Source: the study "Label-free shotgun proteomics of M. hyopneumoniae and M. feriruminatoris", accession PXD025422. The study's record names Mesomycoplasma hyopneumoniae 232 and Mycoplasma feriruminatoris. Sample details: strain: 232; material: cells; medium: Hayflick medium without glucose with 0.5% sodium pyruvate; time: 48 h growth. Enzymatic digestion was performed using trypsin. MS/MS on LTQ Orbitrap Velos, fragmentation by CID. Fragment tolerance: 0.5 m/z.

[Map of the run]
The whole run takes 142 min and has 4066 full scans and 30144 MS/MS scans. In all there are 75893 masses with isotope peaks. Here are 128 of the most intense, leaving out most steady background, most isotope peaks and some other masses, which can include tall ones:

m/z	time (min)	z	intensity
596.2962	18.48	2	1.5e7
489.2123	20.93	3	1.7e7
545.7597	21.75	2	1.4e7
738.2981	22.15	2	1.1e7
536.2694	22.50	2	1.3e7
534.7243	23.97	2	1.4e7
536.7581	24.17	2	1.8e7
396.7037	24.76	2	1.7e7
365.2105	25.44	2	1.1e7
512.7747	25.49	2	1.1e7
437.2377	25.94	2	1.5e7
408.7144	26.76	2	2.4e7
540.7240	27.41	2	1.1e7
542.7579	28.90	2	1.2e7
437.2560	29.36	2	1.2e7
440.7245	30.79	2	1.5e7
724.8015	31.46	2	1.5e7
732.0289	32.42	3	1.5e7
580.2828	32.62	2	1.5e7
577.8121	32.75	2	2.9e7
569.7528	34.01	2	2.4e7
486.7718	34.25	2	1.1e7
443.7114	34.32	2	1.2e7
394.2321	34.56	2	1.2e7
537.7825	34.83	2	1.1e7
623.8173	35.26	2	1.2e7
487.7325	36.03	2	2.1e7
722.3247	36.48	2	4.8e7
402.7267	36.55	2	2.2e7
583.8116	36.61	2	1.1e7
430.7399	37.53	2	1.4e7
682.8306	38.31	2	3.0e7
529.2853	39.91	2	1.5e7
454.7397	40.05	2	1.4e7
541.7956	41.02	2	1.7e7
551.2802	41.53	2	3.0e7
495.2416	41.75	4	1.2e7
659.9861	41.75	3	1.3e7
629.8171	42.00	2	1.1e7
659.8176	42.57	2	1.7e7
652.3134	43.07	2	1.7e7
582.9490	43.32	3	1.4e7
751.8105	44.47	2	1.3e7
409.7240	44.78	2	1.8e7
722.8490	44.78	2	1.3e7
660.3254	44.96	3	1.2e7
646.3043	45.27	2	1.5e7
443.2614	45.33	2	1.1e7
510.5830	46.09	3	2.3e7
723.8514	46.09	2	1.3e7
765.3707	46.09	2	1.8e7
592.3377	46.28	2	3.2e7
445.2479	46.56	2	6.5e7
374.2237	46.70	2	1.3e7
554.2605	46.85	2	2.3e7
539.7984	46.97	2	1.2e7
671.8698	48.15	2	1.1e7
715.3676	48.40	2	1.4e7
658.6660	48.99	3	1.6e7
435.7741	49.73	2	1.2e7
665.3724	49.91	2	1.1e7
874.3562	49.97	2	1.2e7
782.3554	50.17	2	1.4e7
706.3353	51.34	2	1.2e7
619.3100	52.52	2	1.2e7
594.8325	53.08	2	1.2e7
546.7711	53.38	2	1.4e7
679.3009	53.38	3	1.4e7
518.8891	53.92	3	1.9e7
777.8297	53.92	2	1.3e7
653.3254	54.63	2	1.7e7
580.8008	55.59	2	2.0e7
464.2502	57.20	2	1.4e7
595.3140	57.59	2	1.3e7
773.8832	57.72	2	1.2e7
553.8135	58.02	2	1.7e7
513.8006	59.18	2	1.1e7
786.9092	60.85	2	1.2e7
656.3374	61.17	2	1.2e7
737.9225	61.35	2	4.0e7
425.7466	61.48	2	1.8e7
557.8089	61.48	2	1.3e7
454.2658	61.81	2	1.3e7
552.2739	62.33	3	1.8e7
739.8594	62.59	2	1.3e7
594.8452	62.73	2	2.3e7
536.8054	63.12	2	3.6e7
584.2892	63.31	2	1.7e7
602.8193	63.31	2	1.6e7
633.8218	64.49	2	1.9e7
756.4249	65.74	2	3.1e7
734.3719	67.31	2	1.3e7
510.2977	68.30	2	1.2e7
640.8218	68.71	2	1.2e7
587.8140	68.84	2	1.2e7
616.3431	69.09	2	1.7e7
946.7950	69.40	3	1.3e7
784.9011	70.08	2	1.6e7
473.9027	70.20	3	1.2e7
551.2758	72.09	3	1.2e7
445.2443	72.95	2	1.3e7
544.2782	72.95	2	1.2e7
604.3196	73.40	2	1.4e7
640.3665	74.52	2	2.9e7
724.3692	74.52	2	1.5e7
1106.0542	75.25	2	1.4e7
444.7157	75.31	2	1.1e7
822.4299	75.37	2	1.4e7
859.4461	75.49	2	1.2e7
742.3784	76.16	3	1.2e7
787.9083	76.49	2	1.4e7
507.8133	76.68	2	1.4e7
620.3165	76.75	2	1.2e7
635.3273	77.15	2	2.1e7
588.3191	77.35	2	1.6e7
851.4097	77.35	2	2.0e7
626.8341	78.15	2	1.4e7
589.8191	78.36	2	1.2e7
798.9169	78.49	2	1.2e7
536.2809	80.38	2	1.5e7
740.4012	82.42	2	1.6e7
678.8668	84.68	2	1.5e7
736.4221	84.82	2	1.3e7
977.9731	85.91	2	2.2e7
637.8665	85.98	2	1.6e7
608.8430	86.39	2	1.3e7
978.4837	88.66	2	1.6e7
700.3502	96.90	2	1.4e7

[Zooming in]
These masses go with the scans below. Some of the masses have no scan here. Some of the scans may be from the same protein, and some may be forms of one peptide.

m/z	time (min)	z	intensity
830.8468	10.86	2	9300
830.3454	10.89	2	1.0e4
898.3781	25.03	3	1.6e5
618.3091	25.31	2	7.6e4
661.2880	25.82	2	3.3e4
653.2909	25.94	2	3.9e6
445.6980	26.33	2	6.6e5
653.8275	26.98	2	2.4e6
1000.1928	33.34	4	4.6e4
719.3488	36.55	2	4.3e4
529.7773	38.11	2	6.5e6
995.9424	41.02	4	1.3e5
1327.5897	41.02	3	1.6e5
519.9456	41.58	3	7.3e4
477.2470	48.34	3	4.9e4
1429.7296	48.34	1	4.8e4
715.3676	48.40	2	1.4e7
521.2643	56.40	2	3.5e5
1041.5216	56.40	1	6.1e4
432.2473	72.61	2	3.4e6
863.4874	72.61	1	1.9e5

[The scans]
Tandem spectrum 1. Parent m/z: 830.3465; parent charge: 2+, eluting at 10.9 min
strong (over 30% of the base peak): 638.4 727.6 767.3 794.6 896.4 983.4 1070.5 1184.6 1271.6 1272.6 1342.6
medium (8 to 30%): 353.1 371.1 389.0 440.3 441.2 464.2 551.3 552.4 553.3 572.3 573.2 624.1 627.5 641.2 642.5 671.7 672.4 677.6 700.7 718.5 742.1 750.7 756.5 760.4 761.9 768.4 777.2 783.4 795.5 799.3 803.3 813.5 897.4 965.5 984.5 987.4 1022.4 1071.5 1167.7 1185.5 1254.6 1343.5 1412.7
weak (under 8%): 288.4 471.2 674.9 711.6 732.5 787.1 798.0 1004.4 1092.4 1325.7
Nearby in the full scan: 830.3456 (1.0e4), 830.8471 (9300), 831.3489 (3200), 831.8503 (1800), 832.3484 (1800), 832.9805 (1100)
Peptide call: TSEASNSSEESSSETK
How sure: 99%
From: P110 membrane protein (p110, Q600G1, Mesomycoplasma hyopneumoniae)
Explained peaks:
983.4 y9+
1070.5 y10+
1271.6 y12+
638.4 y6+
767.3 y7+
1184.6 y11+
896.4 y8+
1272.6 y12+ iso1
1342.6 y13+
1254.6 y12-NH3+
1343.5 y13+ iso1
984.5 y9+ iso1
464.2 y4+
551.3 y5+
1071.5 y10+ iso1
1022.4 b10+
572.3 b6-H2O+
1412.7 b14+
1185.5 y11+ iso1
768.4 y7+ iso1
965.5 y9-H2O+
897.4 y8+ iso1
552.4 y5+ iso1
1325.7 y13-NH3+
1092.4 b11-NH3+
1004.4 b10-H2O+

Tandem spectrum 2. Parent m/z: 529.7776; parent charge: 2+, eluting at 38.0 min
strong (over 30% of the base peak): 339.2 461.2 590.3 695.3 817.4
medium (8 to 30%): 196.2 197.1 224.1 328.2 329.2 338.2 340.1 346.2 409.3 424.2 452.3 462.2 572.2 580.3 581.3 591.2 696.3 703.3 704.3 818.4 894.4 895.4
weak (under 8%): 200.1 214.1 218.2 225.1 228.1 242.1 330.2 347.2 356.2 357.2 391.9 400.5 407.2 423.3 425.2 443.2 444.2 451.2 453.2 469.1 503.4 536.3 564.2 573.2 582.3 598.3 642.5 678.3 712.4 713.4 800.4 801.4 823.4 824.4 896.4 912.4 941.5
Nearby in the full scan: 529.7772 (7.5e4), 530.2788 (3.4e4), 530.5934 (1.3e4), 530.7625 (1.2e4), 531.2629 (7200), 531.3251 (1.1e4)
Peptide call: QINLEDQAK
How sure: 99%
From: P110 membrane protein (p110, Q600G1, Mesomycoplasma hyopneumoniae)
Explained peaks:
590.3 y5+
817.4 y7+
461.2 y4+
339.2 b3-NH3+
695.3 b6-H2O+
703.3 y6+
818.4 y7+ iso1
591.2 y5+ iso1
452.3 b4-NH3+
346.2 y3+
580.3 b5-H2O+
329.2 y3-NH3+
894.4 b8-H2O+
409.3 y7++
462.2 y4+ iso1
224.1 b2-H2O+
572.2 y5-H2O+
704.3 y6+ iso1
338.2 b3-H2O+
328.2 a3+ or y3-H2O+
451.2 b4-H2O+
823.4 b7-H2O+
214.1 a2+
800.4 y7-NH3+
453.2 b4-NH3+ iso1
242.1 b2+
444.2 y4-NH3+
218.2 y2+
200.1 y2-H2O+
912.4 b8+
713.4 b6+
356.2 b3+
801.4 y7-NH3+ iso1
443.2 y4-H2O+
598.3 b5+

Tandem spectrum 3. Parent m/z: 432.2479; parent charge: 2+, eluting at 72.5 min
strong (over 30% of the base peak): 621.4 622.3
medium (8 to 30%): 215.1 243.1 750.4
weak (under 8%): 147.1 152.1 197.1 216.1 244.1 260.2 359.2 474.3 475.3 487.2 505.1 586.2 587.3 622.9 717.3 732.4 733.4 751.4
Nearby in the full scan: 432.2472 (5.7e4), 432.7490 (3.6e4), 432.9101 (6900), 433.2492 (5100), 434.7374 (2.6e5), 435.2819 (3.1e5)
Peptide call: LEFDLVK
How sure: 98%
From: P110 membrane protein (p110, Q600G1, Mesomycoplasma hyopneumoniae)
Explained peaks:
621.4 y5+
622.3 y5+ iso1
215.1 a2+
243.1 b2+
750.4 y6+
474.3 y4+
751.4 y6+ iso1
359.2 y3+
732.4 y6-H2O+
475.3 y4+ iso1
147.1 y1+
487.2 b4-H2O+
717.3 b6+

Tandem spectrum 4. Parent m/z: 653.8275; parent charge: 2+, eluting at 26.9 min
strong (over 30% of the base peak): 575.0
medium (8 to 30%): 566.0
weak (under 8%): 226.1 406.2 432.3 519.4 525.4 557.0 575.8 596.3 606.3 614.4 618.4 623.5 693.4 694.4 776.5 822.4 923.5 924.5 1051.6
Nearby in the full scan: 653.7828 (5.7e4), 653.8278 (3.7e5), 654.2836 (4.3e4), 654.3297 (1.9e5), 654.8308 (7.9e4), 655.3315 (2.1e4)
Peptide call: ASPQTESSLSTAK
How sure: 99%
From: P110 membrane protein (p110, Q600G1, Mesomycoplasma hyopneumoniae)
Explained peaks:
575.0 y11++
566.0 y11-H2O++
923.5 y9+
693.4 y7+
822.4 y8+
614.4 b6+
618.4 y12++
924.5 y9+ iso1
406.2 y4+
519.4 y5+
694.4 y7+ iso1
596.3 b6-H2O+

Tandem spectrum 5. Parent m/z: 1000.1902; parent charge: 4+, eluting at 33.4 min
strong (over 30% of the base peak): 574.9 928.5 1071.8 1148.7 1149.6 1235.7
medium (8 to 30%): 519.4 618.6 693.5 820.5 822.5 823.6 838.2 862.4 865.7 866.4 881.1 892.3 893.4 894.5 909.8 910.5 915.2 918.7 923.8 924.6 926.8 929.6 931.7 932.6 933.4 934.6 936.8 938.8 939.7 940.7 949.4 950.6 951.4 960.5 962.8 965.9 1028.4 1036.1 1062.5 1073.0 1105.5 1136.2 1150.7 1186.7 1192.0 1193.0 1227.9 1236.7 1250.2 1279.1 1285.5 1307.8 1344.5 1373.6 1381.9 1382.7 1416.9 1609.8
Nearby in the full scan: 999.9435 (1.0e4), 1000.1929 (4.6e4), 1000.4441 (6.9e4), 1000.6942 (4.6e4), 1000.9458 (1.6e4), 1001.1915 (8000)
Compared with scan 4, this peptide measures about 2691.09 Da heavier. The peaks in common include that scan's y7+, y8+, y11++ and y12++.
Peptide call: TTTTNSNTQSSSTSTNNQSSN[Deamidated]GSQQM[Oxidation]ASPQTESSLSTAK
How sure: 75%
From: P110 membrane protein (p110, Q600G1, Mesomycoplasma hyopneumoniae), if the peptide is right
Explained peaks:
1148.7 y11+
1149.6 y11+ iso1
574.9 y11++
1071.8 y21++
1235.7 y12+
928.5 b18++
1193.0 y23++
1105.5 b11-H2O+
618.6 y12++
1236.7 y12+ iso1
949.4 b9+
1136.2 y22++ or b23-H2O++
1250.2 y24++
822.5 y8+
519.4 y5+ or b5+
1028.4 y20++
1344.5 y26++
693.5 y7+

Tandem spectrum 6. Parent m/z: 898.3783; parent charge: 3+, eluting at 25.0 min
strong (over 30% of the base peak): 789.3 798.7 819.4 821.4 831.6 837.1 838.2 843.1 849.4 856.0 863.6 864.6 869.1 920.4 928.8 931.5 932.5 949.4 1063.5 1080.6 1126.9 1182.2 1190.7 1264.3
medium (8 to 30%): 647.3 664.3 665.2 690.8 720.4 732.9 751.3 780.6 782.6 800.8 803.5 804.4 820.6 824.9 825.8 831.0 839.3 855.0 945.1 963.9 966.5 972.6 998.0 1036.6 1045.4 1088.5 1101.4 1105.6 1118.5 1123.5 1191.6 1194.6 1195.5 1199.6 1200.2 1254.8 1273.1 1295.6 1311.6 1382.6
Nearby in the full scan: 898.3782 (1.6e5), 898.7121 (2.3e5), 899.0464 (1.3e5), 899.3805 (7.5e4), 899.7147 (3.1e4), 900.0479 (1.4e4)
Peptide call: TTTTNSNTQSSSTSTNNQSSNGSQQM
How sure: 99%
From: P110 membrane protein (p110, Q600G1, Mesomycoplasma hyopneumoniae)
Explained peaks:
838.2 y8+
928.8 b18++
949.4 b9+
821.4 b8+
1063.5 b21-H2O++ or y10-NH3+
1080.6 y10+
751.3 y7+
664.3 y6+
1036.6 b10+
839.3 y8+ iso1
1194.6 y11+
720.4 b7+
1311.6 b13+
647.3 y6-NH3+ or b13-H2O++
1123.5 b11+
1295.6 y12+
1199.6 b24-H2O++
1101.4 b22++
1195.5 y11+ iso1
803.5 b8-H2O+
1382.6 y13+
966.5 y9+
1105.6 b11-H2O+

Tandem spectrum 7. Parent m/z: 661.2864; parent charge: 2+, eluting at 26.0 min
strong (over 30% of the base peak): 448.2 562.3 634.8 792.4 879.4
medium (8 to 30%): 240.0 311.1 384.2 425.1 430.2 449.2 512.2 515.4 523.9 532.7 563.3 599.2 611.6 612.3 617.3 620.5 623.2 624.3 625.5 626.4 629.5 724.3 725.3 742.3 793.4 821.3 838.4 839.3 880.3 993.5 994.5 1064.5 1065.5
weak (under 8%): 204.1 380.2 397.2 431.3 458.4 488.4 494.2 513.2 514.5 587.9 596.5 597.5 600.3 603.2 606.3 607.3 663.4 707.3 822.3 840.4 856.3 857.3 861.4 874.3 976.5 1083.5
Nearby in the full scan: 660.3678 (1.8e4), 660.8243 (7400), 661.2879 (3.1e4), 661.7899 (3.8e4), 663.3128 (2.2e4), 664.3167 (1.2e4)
Peptide call: EQANSETNPM[Oxidation]GK
How sure: 99%
From: P110 membrane protein (p110, Q600G1, Mesomycoplasma hyopneumoniae)
Explained peaks:
448.2 y4+
562.3 y5+
879.4 y8+
792.4 y7+
512.2 b5-H2O+
1064.5 y10+
993.5 y9+
425.1 b4-H2O+
523.9 y10-H2O++
240.0 b2-H2O+
449.2 y4+ iso1
742.3 b7-H2O+
311.1 b3-H2O+
793.4 y7+ iso1
430.2 y4-H2O+
563.3 y5+ iso1
880.3 y8+ iso1
994.5 y9+ iso1
532.7 y10++
1065.5 y10+ iso1
861.4 y8-H2O+
663.4 y6+
874.3 b8+
856.3 b8-H2O+
204.1 y2+

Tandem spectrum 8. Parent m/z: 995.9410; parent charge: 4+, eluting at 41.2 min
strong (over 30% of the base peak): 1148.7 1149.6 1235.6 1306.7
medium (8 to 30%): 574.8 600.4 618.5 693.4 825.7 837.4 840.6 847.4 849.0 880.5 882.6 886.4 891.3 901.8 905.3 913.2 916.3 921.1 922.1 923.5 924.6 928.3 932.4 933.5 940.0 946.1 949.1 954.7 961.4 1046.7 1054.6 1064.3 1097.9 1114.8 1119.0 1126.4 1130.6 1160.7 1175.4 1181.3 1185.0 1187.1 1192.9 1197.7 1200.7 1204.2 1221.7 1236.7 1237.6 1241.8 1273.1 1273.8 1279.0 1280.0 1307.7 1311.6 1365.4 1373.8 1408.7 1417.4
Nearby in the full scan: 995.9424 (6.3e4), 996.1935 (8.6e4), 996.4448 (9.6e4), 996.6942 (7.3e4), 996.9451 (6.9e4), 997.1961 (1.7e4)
Relative to scan 4, the neutral mass is about 2674.09 Da heavier. Shared peaks include scan 4's y7+, y9+, y11++ and y12++.
Peptide call: TTTTNSNTQSSSTSTNNQSSNGSQQMASPQTESSLSTAK
How sure: 90%
From: P110 membrane protein (p110, Q600G1, Mesomycoplasma hyopneumoniae)
Explained peaks:
1148.7 y11+
1235.6 y12+
1306.7 y13+
1149.6 y11+ iso1
574.8 y11++
618.5 y12++
923.5 y9+
1236.7 y12+ iso1
932.4 b9-NH3+
693.4 y7+
1307.7 y13+ iso1
1241.8 y24++
924.6 y9+ iso1
1373.8 b27++
1130.6 y11-H2O+
1311.6 b13+

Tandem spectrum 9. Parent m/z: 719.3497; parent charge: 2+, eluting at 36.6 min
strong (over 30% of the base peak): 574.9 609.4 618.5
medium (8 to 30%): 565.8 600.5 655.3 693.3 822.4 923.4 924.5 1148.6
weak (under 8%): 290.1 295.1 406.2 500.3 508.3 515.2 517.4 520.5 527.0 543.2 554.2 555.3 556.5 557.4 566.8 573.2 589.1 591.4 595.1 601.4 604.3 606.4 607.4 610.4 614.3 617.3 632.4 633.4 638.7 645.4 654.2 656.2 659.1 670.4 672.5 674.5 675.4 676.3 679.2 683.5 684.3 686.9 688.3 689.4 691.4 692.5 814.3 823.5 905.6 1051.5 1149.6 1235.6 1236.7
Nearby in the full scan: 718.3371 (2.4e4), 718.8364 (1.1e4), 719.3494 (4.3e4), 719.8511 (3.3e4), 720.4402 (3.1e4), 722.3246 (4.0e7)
Against scan 4, this peptide measures about 131.04 Da heavier. Shared peaks include that scan's y4+, y7+, y8+, y9+, y11++ and y12++.
Peptide call: MASPQTESSLSTAK
How sure: 99%
From: P110 membrane protein (p110, Q600G1, Mesomycoplasma hyopneumoniae)
Explained peaks:
574.9 y11++
618.5 y12++
609.4 y12-H2O++
923.4 y9+
565.8 y11-H2O++
693.3 y7+
1148.6 y11+
822.4 y8+
924.5 y9+ iso1
1149.6 y11+ iso1
606.4 y6+
406.2 y4+
1235.6 y12+
1236.7 y12+ iso1
823.5 y8+ iso1
607.4 y6+ iso1
1051.5 y10+
814.3 b8-H2O+
515.2 b5+
290.1 b3+

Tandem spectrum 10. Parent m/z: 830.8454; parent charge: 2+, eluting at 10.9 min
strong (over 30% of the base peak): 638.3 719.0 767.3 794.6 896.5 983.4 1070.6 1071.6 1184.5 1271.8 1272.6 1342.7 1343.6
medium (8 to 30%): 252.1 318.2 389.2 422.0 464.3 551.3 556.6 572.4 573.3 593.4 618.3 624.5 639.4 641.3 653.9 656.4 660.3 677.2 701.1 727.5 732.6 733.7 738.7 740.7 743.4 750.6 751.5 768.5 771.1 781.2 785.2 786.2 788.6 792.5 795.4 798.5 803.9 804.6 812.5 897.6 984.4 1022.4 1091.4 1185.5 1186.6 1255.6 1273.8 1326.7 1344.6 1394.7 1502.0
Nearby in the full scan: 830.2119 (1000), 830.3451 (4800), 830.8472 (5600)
Peptide call: TSEASNSSEESSSETK isolated at M+1
How sure: 99%
From: P110 membrane protein (p110, Q600G1, Mesomycoplasma hyopneumoniae)
Explained peaks:
983.4 y9+
638.3 y6+
1070.6 y10+
767.3 y7+
1071.6 y10+ iso1
896.5 y8+
1184.5 y11+
1271.8 y12+
1342.7 y13+
1343.6 y13+ iso1
984.4 y9+ iso1
389.2 b4+
551.3 y5+
1022.4 b10+
464.3 y4+
660.3 b7-NH3+
768.5 y7+ iso1
897.6 y8+ iso1
639.4 y6+ iso1
1185.5 y11+ iso1
1091.4 b11-H2O+
318.2 b3+
677.2 b7+

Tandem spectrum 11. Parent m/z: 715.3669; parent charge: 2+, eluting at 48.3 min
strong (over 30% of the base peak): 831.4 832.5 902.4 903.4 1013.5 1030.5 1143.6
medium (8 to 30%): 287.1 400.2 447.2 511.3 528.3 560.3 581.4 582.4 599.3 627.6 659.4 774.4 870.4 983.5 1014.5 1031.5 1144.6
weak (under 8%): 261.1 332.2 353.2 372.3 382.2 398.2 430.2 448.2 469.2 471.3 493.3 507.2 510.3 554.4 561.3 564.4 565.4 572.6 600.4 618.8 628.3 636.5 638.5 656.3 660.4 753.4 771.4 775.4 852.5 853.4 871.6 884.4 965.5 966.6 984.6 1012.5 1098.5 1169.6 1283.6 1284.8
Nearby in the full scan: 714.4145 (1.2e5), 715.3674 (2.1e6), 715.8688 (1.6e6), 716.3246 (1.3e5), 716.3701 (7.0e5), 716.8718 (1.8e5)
Peptide call: TGQIQAGDVIDANK
How sure: 99%
From: P110 membrane protein (p110, Q600G1, Mesomycoplasma hyopneumoniae)
Explained peaks:
831.4 y8+
902.4 y9+
1030.5 y10+
832.5 y8+ iso1
903.4 y9+ iso1
1143.6 y11+
1013.5 y10-NH3+
447.2 y4+
1031.5 y10+ iso1
287.1 b3+
599.3 b6+
560.3 y5+
1144.6 y11+ iso1
983.5 b10+
400.2 b4+
1014.5 y10-NH3+ iso1
582.4 b6-NH3+
659.4 y6+
774.4 y7+
528.3 b5+
581.4 b6-H2O+
511.3 b5-NH3+
870.4 b9+
1012.5 y10-H2O+
448.2 y4+ iso1
372.3 a4+
332.2 y3+
1098.5 b11+
984.6 b10+ iso1
561.3 y5+ iso1
510.3 b5-H2O+
636.5 y12++
656.3 b7+
1169.6 b12+
660.4 y6+ iso1
771.4 b8+
852.5 b9-H2O+
382.2 b4-H2O+
261.1 y2+
871.6 b9+ iso1
966.6 b10-NH3+
600.4 b6+ iso1
753.4 b8-H2O+
775.4 y7+ iso1
965.5 b10-H2O+
638.5 b7-H2O+
884.4 y9-H2O+
430.2 y4-NH3+
628.3 a7+
1283.6 b13+

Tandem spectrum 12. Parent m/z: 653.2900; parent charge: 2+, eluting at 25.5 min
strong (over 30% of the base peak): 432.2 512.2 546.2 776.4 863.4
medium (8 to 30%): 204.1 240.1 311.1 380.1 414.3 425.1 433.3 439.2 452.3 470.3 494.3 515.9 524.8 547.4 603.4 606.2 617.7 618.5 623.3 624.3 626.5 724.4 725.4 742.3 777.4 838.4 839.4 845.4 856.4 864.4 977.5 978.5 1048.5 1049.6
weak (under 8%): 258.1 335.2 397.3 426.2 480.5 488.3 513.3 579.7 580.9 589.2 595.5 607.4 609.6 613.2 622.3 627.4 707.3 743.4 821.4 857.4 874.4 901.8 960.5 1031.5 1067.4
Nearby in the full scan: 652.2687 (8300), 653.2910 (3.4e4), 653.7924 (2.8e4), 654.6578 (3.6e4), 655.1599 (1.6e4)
Compared with scan 7, this peptide measures about 15.99 Da lighter. Recurring here: scan 7's b8+ and y2+. Moved by the same mass: scan 7's y4+ to 432.2, y5+ to 546.2, y7+ to 776.4, y8+ to 863.4, y9+ to 977.5.
Peptide call: EQANSETNPMGK
How sure: 99%
From: P110 membrane protein (p110, Q600G1, Mesomycoplasma hyopneumoniae)
Explained peaks:
432.2 y4+
863.4 y8+
546.2 y5+
776.4 y7+
512.2 b5-H2O+
1048.5 y10+
977.5 y9+
240.1 b2-H2O+
425.1 b4-H2O+
864.4 y8+ iso1
433.3 y4+ iso1
742.3 b7-H2O+
845.4 y8-H2O+
777.4 y7+ iso1
978.5 y9+ iso1
204.1 y2+
311.1 b3-H2O+
1049.6 y10+ iso1
547.4 y5+ iso1
856.4 b8-H2O+
524.8 y10++
960.5 y9-NH3+
258.1 b2+
1031.5 y10-NH3+
874.4 b8+
335.2 y3+

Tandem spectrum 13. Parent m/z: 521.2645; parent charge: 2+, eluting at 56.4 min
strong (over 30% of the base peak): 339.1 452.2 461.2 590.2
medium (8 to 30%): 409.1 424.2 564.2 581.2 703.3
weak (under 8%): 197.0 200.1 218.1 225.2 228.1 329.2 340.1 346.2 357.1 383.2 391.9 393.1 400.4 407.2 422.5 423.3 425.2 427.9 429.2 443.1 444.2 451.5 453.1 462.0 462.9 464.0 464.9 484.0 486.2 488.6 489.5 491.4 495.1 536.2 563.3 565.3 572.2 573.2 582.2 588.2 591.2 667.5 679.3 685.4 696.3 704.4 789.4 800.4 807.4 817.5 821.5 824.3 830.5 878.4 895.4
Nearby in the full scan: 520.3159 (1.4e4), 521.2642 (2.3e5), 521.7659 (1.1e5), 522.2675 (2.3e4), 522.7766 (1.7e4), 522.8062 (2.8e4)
Relative to scan 2, this peptide measures about 17.03 Da lighter. The peaks in common include that scan's y2+, y3+, y4+, y5+, y6+ and y7++. Shifted by that mass: that scan's b2+ to 225.2, b3+ to 339.1, b5+ to 581.2, b6+ to 696.3, b8+ to 895.4.
Peptide call: [Gln->pyro-Glu]-QINLEDQAK
How sure: 99%
From: P110 membrane protein (p110, Q600G1, Mesomycoplasma hyopneumoniae)
Explained peaks:
590.2 y5+
461.2 y4+
339.1 b3+
452.2 b4+
424.2 a4+
581.2 b5+
703.3 y6+
409.1 y7++
564.2 b5-NH3+
572.2 y5-H2O+
895.4 b8+
591.2 y5+ iso1
225.2 b2+
346.2 y3+
696.3 b6+
197.0 a2+
218.1 y2+
453.1 b4+ iso1
878.4 b8-NH3+
462.0 y4+ iso1
582.2 b5+ iso1
565.3 b5-NH3+ iso1
704.4 y6+ iso1

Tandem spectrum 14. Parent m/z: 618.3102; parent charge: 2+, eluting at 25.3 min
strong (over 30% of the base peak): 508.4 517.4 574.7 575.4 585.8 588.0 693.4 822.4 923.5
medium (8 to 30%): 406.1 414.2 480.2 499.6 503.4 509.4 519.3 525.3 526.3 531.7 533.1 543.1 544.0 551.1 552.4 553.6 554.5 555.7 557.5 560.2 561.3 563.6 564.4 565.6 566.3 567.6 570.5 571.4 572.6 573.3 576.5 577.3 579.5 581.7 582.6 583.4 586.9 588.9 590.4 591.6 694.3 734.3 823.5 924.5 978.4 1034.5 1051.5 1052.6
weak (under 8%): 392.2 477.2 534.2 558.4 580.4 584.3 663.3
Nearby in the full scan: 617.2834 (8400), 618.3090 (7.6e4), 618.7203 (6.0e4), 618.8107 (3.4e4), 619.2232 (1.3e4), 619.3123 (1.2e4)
Relative to scan 4, this peptide measures about 71.03 Da lighter. Recurring here: that scan's y4+, y5+, y7+, y8+, y9+ and y11++. Moved by the same mass: that scan's b6+ to 543.1 (b5+ here).
Peptide call: SPQTESSLSTAK
How sure: 99%
From: P110 membrane protein (p110, Q600G1, Mesomycoplasma hyopneumoniae)
Explained peaks:
923.5 y9+
693.4 y7+
574.7 y11++
822.4 y8+
406.1 y4+
924.5 y9+ iso1
1051.5 y10+
525.3 b5-H2O+
823.5 y8+ iso1
519.3 y5+
694.3 y7+ iso1
1034.5 y10-NH3+
543.1 b5+
1052.6 y10+ iso1
414.2 b4+

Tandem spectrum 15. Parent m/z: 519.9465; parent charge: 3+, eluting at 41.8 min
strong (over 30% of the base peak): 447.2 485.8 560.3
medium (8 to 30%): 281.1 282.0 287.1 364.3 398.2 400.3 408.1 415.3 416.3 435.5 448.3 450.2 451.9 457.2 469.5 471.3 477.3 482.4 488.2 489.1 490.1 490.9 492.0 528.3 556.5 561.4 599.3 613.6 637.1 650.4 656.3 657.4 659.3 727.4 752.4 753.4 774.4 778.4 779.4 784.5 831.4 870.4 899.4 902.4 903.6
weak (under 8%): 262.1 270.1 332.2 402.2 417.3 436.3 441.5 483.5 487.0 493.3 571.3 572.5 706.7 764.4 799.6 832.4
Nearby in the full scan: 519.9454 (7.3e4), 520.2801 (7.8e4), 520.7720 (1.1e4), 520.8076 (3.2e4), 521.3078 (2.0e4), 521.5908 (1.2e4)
Against scan 11, this peptide measures about 128.10 Da heavier. The peaks in common include scan 11's y3+, y4+, y5+, y6+, y7+, y8+ and y9+. Shifted by that mass: scan 11's b3+ to 415.3 (b4+ here), b4+ to 528.3 (b5+ here), b5+ to 656.3 (b6+ here), b6+ to 727.4 (b7+ here), b7+ to 784.5 (b8+ here).
Peptide call: KTGQIQAGDVIDANK
How sure: 99%
From: P110 membrane protein (p110, Q600G1, Mesomycoplasma hyopneumoniae)
Explained peaks:
560.3 y5+
447.2 y4+
490.9 b10-H2O++
561.4 y5+ iso1
831.4 y8+
528.3 b5+
656.3 b6+
450.2 b9++
902.4 y9+
659.3 y6+
416.3 y8++
774.4 y7+
727.4 b7+
451.9 y9++
364.3 b7++
415.3 b4+
899.4 b9+
398.2 b4-NH3+
657.4 b6+ iso1
448.3 y4+ iso1
287.1 b3+
556.5 b11++
903.6 y9+ iso1
784.5 b8+
332.2 y3+
832.4 y8+ iso1
270.1 b3-NH3+

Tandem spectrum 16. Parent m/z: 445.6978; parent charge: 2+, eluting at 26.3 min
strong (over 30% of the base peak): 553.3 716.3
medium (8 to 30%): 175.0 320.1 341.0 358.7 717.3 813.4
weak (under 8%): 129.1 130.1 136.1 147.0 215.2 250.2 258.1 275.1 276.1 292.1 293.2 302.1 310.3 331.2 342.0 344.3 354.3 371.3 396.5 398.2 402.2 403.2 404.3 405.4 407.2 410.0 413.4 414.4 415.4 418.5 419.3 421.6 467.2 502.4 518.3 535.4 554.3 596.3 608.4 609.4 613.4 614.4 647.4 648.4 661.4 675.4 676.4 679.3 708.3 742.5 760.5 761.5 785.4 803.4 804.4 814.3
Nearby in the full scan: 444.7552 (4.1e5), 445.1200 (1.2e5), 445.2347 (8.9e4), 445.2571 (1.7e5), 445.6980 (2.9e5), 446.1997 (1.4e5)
Peptide call: SSYENYK
How sure: 95%
From: P110 membrane protein (p110, Q600G1, Mesomycoplasma hyopneumoniae)
Explained peaks:
716.3 y5+
553.3 y4+
717.3 y5+ iso1
358.7 y5++
175.0 b2+
320.1 b3-H2O+
407.2 y3-NH3+
803.4 y6+
554.3 y4+ iso1
136.1 Imm-Y
129.1 y1-H2O+
535.4 y4-H2O+
785.4 y6-H2O+
293.2 y2-NH3+
804.4 y6+ iso1
467.2 b4+

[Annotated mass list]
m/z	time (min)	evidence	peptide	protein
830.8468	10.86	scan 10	TSEASNSSEESSSETK isolated at M+1	p110
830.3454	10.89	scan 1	TSEASNSSEESSSETK	p110
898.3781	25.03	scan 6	TTTTNSNTQSSSTSTNNQSSNGSQQM	p110
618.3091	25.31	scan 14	SPQTESSLSTAK	p110
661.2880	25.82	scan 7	EQANSETNPM[Oxidation]GK	p110
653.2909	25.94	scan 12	EQANSETNPMGK	p110
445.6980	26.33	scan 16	SSYENYK	p110
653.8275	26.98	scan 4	ASPQTESSLSTAK	p110
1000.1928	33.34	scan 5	TTTTNSNTQSSSTSTNNQSSN[Deamidated]GSQQM[Oxidation]ASPQTESSLSTAK (uncertain)	p110, if the peptide is right
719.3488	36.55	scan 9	MASPQTESSLSTAK	p110
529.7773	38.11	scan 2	QINLEDQAK	p110
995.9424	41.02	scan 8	TTTTNSNTQSSSTSTNNQSSNGSQQMASPQTESSLSTAK	p110
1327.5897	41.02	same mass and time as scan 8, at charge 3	TTTTNSNTQSSSTSTNNQSSNGSQQMASPQTESSLSTAK	p110
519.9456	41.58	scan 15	KTGQIQAGDVIDANK	p110
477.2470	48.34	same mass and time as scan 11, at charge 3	TGQIQAGDVIDANK	p110
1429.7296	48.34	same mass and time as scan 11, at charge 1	TGQIQAGDVIDANK	p110
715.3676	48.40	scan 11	TGQIQAGDVIDANK	p110
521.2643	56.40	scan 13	[Gln->pyro-Glu]-QINLEDQAK	p110
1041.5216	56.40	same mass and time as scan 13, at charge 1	[Gln->pyro-Glu]-QINLEDQAK	p110
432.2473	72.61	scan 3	LEFDLVK	p110
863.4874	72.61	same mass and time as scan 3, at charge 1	LEFDLVK	p110

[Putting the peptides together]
- Scans 1, 2, 3, 4, 6, 7, 8, 9, 10, 11, 12, 13, 14, 15 and 16: 12 peptides of P110 membrane protein (p110, Q600G1, Mesomycoplasma hyopneumoniae). These scans cover residues 521-575, 579-590, 603-611 and 653-681 of its 1410 residues. Scan 5 may belong here too.